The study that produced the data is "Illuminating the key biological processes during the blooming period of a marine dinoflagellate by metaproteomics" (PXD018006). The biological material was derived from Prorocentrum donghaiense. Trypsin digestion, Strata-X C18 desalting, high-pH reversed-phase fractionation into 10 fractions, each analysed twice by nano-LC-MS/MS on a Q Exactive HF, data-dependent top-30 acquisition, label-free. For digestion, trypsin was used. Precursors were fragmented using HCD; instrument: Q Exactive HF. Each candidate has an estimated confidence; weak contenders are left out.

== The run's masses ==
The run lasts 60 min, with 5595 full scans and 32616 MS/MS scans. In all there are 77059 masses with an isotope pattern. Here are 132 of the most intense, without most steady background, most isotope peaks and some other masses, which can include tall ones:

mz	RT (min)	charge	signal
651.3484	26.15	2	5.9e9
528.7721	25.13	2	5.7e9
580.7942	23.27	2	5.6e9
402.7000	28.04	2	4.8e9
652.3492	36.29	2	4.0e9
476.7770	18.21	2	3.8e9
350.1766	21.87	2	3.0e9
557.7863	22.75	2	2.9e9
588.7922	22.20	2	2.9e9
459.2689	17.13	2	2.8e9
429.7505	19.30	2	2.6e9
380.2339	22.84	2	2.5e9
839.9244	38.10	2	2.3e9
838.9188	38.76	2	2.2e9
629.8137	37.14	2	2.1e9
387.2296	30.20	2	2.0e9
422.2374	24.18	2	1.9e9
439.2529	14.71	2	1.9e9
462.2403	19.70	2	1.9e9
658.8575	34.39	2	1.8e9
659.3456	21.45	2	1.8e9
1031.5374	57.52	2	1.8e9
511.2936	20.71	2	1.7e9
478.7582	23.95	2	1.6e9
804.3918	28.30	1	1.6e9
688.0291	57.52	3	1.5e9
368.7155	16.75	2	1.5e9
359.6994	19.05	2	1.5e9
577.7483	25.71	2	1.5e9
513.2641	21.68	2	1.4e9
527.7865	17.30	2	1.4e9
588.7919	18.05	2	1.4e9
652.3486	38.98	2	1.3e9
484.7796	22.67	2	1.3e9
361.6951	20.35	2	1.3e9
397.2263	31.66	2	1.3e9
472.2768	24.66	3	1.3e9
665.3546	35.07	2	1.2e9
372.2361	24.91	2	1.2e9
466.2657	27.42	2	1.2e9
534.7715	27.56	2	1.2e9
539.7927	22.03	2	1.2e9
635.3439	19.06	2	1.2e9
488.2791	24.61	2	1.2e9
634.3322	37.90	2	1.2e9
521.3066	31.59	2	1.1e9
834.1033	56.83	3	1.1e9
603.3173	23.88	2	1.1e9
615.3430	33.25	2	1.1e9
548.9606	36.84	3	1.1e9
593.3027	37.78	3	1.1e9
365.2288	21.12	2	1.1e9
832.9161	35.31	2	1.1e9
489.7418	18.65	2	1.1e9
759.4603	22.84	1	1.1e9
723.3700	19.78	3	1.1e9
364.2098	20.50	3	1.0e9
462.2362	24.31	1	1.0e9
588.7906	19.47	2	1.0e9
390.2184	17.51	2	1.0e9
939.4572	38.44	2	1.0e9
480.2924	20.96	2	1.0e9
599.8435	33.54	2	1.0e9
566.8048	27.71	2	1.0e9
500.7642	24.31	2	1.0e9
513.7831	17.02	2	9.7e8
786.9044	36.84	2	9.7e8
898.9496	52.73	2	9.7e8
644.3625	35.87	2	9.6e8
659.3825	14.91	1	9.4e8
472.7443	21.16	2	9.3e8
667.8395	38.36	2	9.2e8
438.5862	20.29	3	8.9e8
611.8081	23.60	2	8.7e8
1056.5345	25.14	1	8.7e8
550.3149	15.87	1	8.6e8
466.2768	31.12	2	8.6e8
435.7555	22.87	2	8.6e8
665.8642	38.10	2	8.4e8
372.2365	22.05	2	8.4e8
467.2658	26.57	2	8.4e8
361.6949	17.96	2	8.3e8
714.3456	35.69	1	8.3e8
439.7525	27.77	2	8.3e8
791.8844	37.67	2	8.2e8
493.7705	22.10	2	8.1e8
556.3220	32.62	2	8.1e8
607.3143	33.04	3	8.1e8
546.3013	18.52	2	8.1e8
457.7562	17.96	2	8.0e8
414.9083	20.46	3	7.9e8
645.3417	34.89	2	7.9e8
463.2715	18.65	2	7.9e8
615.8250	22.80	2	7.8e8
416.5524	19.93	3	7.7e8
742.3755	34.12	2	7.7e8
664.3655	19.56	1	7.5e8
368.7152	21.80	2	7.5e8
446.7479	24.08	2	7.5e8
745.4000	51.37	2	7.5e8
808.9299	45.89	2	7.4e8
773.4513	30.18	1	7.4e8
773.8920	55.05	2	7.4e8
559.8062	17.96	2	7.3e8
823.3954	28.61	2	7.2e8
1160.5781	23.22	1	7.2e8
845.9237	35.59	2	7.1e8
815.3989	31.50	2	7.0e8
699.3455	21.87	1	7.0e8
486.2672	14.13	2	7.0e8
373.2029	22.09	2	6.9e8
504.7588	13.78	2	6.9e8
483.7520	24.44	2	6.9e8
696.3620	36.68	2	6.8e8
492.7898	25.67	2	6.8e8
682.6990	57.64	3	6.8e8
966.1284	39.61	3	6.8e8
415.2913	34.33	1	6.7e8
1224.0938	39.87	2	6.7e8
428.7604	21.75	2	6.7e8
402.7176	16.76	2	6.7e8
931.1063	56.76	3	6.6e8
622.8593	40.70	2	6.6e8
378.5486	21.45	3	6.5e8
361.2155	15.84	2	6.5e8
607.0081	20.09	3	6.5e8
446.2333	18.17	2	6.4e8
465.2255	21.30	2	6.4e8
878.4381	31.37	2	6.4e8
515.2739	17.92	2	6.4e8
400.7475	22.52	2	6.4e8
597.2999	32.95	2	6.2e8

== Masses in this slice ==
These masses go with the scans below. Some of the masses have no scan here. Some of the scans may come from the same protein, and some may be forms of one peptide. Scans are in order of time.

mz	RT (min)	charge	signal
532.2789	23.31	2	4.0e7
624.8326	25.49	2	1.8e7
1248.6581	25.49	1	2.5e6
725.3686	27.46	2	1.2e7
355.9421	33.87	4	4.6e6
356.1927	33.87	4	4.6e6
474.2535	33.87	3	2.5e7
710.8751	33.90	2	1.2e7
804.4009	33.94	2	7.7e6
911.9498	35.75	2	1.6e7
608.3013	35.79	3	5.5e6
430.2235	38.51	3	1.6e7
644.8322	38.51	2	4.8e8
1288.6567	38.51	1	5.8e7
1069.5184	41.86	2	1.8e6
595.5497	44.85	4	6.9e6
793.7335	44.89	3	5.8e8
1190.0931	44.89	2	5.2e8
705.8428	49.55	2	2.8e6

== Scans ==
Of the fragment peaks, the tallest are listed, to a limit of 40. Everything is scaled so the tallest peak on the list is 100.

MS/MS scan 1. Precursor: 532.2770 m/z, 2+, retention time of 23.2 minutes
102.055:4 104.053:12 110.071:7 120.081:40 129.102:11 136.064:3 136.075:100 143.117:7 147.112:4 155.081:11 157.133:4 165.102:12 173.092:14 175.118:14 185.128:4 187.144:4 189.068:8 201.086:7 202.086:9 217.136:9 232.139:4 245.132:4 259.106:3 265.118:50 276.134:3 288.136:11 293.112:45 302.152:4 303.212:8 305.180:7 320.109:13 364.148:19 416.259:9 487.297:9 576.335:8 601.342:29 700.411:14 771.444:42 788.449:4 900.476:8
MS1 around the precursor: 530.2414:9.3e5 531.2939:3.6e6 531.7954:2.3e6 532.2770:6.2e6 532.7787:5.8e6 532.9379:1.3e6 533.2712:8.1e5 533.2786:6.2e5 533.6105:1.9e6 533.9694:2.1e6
Annotated peaks:
y1	175.118
y2	232.139
y4	416.259
y5	487.297
y6	601.342
y7	700.411
y8	771.444
y9	900.476
b2	293.112
b3	364.148
a2	265.118
int. AL-CO	157.133
int. EA-CO	173.092
int. AL	185.128
int. EA	201.086
imm(E)	102.055
imm(Y)	136.075
Peptide: YEAVNAALGR [confident]
From: Peridinin-chlorophyll a-binding protein (PCP, A0A2U8YM09, Prorocentrum donghaiense)

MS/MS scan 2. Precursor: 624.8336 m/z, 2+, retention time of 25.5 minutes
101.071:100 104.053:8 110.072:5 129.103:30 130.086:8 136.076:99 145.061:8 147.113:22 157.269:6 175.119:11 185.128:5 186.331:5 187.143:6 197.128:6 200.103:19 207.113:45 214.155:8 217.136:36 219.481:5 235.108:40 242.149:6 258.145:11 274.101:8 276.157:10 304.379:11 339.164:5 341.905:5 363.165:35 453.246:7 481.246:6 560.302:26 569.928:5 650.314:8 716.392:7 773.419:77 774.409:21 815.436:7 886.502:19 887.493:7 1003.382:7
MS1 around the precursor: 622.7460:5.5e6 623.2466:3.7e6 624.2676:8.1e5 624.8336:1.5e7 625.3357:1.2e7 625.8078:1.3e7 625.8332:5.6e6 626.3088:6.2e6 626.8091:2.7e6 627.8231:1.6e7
Annotated peaks:
y1	147.113
y2	276.157
y5	560.302
y7	716.392
y8	773.419
y9	886.502
b2	235.108
b3	363.165
y1-H2O	129.103
y1-NH3	130.086
y2-H2O	258.145
a2	207.113
int. AQ	200.103
int. QL-CO	214.155
int. QL	242.149
imm(Q)	101.071
imm(Y)	136.076
Peptide: YAQLGGVGNIEK [confident]
From: Charged multivesicular body protein 5 (PCOR1329_LOCUS84799, A0ABN9YD16, Prorocentrum cordatum)

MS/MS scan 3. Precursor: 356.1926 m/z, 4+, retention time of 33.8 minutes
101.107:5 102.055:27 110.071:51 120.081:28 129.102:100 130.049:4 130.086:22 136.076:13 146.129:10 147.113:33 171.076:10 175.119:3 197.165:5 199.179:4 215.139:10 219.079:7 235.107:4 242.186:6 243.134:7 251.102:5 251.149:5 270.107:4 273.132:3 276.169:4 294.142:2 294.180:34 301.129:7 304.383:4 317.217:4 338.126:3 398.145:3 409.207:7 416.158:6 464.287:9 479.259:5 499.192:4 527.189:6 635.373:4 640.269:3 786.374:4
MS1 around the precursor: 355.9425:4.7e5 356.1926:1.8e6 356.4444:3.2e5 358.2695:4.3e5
Annotated peaks:
y1	147.113
y2	294.180
y3	409.207
y5	635.373
b2	242.186
b6	786.374
y1-H2O	129.102
y1-NH3	130.086
y2-H2O	276.169
a1	101.107
int. IE-CO	215.139
int. IE	243.134
int. HL	251.149
int. YH-CO	273.132
int. YH	301.129
int. DYH	416.158
int. HLLD	479.259
imm(E)	102.055
imm(H)	110.071
imm(F)	120.081
imm(Y)	136.076
Peptide: KIEDYHLLDFK via the M+1 peak [confident]
From: glutamate decarboxylase (PCOR1329_LOCUS75445, A0ABN9XC93, Prorocentrum cordatum)

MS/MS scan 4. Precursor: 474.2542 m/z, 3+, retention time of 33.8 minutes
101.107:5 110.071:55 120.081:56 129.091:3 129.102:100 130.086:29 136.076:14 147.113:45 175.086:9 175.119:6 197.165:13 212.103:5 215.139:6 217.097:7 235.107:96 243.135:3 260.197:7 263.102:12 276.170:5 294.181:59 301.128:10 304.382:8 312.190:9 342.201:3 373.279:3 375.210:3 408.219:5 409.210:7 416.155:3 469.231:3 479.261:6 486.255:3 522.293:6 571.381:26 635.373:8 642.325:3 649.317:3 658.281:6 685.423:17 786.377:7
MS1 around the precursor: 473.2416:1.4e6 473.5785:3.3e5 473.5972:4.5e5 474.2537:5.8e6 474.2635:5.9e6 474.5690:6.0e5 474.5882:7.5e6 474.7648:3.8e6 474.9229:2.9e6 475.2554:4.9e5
Annotated peaks:
y1	147.113
y2	294.181
y3	409.210
y4	522.293
y5	635.373
b4	486.255
b5	649.317
b6	786.377
y1-H2O	129.102
y1-NH3	130.086
y2-H2O	276.170
b4-NH3	469.231
a1	101.107
int. IE-CO	215.139
int. DF-CO	235.107
int. IE	243.135
int. DF	263.102
int. YH	301.128
int. LLD	342.201
int. DYH	416.155
int. HLLD	479.261
imm(H)	110.071
imm(F)	120.081
imm(Y)	136.076
Peptide: KIEDYHLLDFK [confident]
From: glutamate decarboxylase (PCOR1329_LOCUS75445, A0ABN9XC93, Prorocentrum cordatum)

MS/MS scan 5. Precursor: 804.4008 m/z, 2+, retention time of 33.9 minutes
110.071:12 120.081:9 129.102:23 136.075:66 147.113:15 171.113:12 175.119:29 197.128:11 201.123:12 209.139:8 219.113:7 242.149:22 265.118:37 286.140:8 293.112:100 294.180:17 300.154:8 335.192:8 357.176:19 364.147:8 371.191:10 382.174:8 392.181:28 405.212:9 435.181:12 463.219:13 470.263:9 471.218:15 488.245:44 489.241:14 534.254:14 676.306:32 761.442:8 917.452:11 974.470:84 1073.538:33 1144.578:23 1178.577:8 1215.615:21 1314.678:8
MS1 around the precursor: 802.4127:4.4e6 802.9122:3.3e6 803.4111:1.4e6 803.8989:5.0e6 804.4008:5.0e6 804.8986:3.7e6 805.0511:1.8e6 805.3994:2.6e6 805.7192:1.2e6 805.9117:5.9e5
Annotated peaks:
y1	175.119
y11	1178.577
b2	201.123
y5-NH3	470.263
imm(Y)	136.075
Peptide: VTSAADYEAVNAALGR [tentative]
From: Peridinin-chlorophyll a-binding protein (PCP, A0A2U8YM09, Prorocentrum donghaiense), if the peptide is right

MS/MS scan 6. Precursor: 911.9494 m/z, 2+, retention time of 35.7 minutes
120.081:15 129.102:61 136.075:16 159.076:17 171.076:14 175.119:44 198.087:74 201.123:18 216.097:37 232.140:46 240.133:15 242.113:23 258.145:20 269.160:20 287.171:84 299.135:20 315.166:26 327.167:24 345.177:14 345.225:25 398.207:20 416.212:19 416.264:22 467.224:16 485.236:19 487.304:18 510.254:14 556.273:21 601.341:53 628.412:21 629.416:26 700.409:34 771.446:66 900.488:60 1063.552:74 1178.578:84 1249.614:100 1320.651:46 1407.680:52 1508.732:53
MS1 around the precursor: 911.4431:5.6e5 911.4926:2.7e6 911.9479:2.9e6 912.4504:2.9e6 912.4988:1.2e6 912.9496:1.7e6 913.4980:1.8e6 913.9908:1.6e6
Compared with scan 1, the neutral mass is about 759.34 Da heavier. Shared peaks include scan 1's y1, y2, y4, y6, y7, y8 and y9.
Annotated peaks:
y1	175.119
y2	232.140
y3	345.225
y4	416.264
y6	601.341
y7	700.409
y8	771.446
y9	900.488
y10	1063.552
y11	1178.578
y12	1249.614
y13	1320.651
y14	1407.680
y15	1508.732
b2	159.076
b3	216.097
b4	315.166
b5	416.212
b3-H2O	198.087
b5-H2O	398.207
b6-H2O	485.236
b7-H2O	556.273
a4	287.171
int. VT	201.123
int. GVT-H2O	240.133
int. GVT	258.145
int. SGVT	345.177
imm(Y)	136.075
Peptide: ASGVTSAADYEAVNAALGR [confident]
From: Peridinin-chlorophyll a-binding protein (PCP, A0A2U8YM09, Prorocentrum donghaiense)

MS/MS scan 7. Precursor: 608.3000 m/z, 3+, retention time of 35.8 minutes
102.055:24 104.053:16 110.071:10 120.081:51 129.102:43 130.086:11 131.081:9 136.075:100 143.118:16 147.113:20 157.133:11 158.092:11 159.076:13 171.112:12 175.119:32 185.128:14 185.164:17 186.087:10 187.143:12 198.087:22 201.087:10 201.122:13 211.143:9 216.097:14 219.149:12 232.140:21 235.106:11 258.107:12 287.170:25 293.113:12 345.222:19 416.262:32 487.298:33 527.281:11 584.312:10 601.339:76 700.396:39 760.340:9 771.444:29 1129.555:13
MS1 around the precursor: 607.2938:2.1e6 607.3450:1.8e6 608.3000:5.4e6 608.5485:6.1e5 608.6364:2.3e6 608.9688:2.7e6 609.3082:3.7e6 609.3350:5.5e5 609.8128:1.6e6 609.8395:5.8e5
Same neutral mass as scan 6, at another charge and at about the same time. Shared peaks include scan 6's b2, b3, y1, y2, y3, y4, y6 and y8.
Annotated peaks:
y1	175.119
y2	232.140
y3	345.222
y4	416.262
y5	487.298
y6	601.339
y8	771.444
b2	159.076
b3	216.097
b9	760.340
y1-NH3	158.092
y6-NH3	584.312
b3-H2O	198.087
a2	131.081
int. AV-CO	143.118
int. AL-CO	157.133
int. AV	171.112
int. AL	185.128
int. NA	186.087
int. EA	201.087
int. VT	201.122
int. AAD	258.107
int. YE	293.113
imm(E)	102.055
imm(Y)	136.075
Peptide: ASGVTSAADYEAVNAALGR [confident]
From: Peridinin-chlorophyll a-binding protein (PCP, A0A2U8YM09, Prorocentrum donghaiense)

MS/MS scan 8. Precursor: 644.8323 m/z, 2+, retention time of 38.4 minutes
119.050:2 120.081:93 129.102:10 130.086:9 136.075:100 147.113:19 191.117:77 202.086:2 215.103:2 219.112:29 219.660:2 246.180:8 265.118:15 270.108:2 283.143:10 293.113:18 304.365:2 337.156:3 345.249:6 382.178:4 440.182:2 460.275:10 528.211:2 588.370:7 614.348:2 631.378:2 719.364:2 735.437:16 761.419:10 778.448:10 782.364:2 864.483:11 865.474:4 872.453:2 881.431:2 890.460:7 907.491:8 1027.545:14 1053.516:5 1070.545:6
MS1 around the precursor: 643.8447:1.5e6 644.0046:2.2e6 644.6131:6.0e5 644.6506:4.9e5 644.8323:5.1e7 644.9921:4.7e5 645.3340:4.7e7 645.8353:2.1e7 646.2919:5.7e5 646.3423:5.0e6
Annotated peaks:
y1	147.113
y2	246.180
y3	345.249
y4	460.275
y5	631.378
y6	778.448
y7	907.491
y8	1070.545
b2	219.112
b3	382.178
y1-H2O	129.102
y1-NH3	130.086
y5-NH3	614.348
y6-NH3	761.419
y7-NH3	890.460
y8-NH3	1053.516
a2	191.117
int. DV	215.103
int. YE-CO	265.118
int. YE	293.113
int. FYE	440.182
imm(F)	120.081
imm(Y)	136.075
Peptide: AFYEFK(+43.01)DVVK [fairly confident]
From: Peridinin-chlorophyll a-binding protein (PCP, A0A2U8YM09, Prorocentrum donghaiense)

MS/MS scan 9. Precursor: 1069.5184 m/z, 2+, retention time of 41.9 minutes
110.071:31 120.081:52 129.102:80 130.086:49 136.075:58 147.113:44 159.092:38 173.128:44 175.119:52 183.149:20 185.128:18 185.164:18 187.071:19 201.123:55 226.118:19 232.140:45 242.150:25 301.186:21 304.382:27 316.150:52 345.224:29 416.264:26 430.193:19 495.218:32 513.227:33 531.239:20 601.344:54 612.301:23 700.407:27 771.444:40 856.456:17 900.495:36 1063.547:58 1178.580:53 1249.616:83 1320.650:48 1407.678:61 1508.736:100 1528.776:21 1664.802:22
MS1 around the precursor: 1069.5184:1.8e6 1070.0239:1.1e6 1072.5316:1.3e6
Compared with scan 6, this peptide measures about 315.14 Da heavier. Recurring here: that scan's y8, y9, y10, y11, y12, y13, y14 and y15. Moved by the same mass: that scan's b3 to 531.239 (b6 here).
Annotated peaks:
y1	175.119
y2	232.140
y3	345.224
y4	416.264
y6	601.344
y7	700.407
y8	771.444
y9	900.495
y10	1063.547
y11	1178.580
y12	1249.616
y13	1320.650
y14	1407.678
y15	1508.736
y17	1664.802
b2	201.123
b3	316.150
b6	531.239
b6-H2O	513.227
b7-H2O	612.301
a2	173.128
int. AL	185.128
int. DA	187.071
int. ALG	242.150
imm(Y)	136.075
Peptide: SIDASGVTSAADYEAVNAALGR [confident]
From: Peridinin-chlorophyll a-binding protein (PCP, A0A2U8YM09, Prorocentrum donghaiense)

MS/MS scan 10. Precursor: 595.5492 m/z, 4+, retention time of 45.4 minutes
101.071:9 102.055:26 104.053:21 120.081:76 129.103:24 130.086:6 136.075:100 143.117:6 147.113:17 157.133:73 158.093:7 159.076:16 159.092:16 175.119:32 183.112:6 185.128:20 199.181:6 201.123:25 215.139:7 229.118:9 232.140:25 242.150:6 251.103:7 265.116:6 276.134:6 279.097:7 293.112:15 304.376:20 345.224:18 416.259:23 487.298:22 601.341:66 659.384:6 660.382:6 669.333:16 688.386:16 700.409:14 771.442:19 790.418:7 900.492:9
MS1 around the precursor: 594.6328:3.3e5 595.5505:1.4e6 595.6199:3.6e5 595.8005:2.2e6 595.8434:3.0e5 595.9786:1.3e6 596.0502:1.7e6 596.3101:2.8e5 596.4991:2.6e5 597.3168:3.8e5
Relative to scan 9, the neutral mass is about 241.15 Da heavier. Shared peaks include scan 9's y1, y2, y3, y4, y6, y7, y8 and y9.
Annotated peaks:
y1	175.119
y2	232.140
y3	345.224
y4	416.259
y5	487.298
y6	601.341
y7	700.409
y8	771.442
y9	900.492
b2	185.128
b3	242.150
y1-NH3	158.093
a2	157.133
int. AS	159.076
int. SI-H2O	183.112
int. SI	201.123
int. ID	229.118
int. DY-CO	251.103
int. YE-CO	265.116
int. DY	279.097
int. YE	293.112
imm(E)	102.055
imm(Y)	136.075
Peptide: AIGSIDASGVTSAADYEAVNAALGR [fairly confident]
From: Peridinin-chlorophyll a-binding protein (PCP, A0A2U8YM09, Prorocentrum donghaiense)

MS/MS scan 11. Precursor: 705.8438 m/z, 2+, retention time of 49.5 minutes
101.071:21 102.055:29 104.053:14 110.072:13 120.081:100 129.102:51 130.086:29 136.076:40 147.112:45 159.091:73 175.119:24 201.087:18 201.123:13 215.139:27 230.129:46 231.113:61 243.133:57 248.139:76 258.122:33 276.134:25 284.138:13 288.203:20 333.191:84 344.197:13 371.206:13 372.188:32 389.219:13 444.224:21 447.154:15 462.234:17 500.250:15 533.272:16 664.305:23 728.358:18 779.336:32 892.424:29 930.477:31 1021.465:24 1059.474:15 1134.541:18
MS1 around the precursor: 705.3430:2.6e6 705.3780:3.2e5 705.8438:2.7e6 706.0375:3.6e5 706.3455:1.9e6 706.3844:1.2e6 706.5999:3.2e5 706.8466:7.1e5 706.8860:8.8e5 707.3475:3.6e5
Annotated peaks:
y1	147.112
y2	333.191
y3	462.234
y4	533.272
y5	664.305
y6	779.336
y7	892.424
y8	1021.465
y9	1134.541
b2	276.134
b3	389.219
y1-H2O	129.102
y1-NH3	130.086
y3-H2O	444.224
b2-H2O	258.122
b3-H2O	371.206
b3-NH3	372.188
b4-H2O	500.250
b6-H2O	728.358
b9-H2O	1059.474
a1	101.071
a2	248.139
int. AE	201.087
int. LE-CO	215.139
int. LE	243.133
int. DMAE	447.154
imm(E)	102.055
imm(M)	104.053
imm(F)	120.081
imm(W)	159.091
Peptide: QFLELDMAEWK via the M+1 peak [confident]
From: JmjC domain-containing protein (PCOR1329_LOCUS48668, A0ABN9UHV8, Prorocentrum cordatum)

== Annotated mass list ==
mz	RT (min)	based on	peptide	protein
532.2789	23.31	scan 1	YEAVNAALGR	PCP
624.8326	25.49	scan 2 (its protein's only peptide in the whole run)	YAQLGGVGNIEK	Charged multivesicular body protein 5 (A0ABN9YD16) (rests on one peptide)
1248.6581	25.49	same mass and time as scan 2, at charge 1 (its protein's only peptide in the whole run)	YAQLGGVGNIEK	Charged multivesicular body protein 5 (A0ABN9YD16) (rests on one peptide)
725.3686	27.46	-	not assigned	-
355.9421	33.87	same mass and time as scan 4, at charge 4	KIEDYHLLDFK	glutamate decarboxylase (A0ABN9XC93)
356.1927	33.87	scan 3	KIEDYHLLDFK via the M+1 peak	glutamate decarboxylase (A0ABN9XC93)
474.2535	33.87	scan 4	KIEDYHLLDFK	glutamate decarboxylase (A0ABN9XC93)
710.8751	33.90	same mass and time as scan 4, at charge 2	KIEDYHLLDFK	glutamate decarboxylase (A0ABN9XC93)
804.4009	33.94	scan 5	VTSAADYEAVNAALGR (uncertain)	PCP, if the peptide is right
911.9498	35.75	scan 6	ASGVTSAADYEAVNAALGR	PCP
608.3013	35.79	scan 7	ASGVTSAADYEAVNAALGR	PCP
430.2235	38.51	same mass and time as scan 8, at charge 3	AFYEFK(+43.01)DVVK	PCP
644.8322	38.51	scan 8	AFYEFK(+43.01)DVVK	PCP
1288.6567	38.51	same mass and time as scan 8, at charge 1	AFYEFK(+43.01)DVVK	PCP
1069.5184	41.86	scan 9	SIDASGVTSAADYEAVNAALGR	PCP
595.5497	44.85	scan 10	AIGSIDASGVTSAADYEAVNAALGR	PCP
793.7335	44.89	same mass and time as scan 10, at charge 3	AIGSIDASGVTSAADYEAVNAALGR	PCP
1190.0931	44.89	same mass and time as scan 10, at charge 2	AIGSIDASGVTSAADYEAVNAALGR	PCP
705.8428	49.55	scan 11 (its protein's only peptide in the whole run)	QFLELDMAEWK via the M+1 peak	JmjC domain-containing protein (A0ABN9UHV8) (rests on one peptide)

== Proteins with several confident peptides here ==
- Scans 1, 6, 7, 8, 9 and 10: 5 peptides of Peridinin-chlorophyll a-binding protein (PCP, A0A2U8YM09, Prorocentrum donghaiense). These scans cover residues 285-309 and 353-362 of its 365 residues. Scan 5 may belong here too.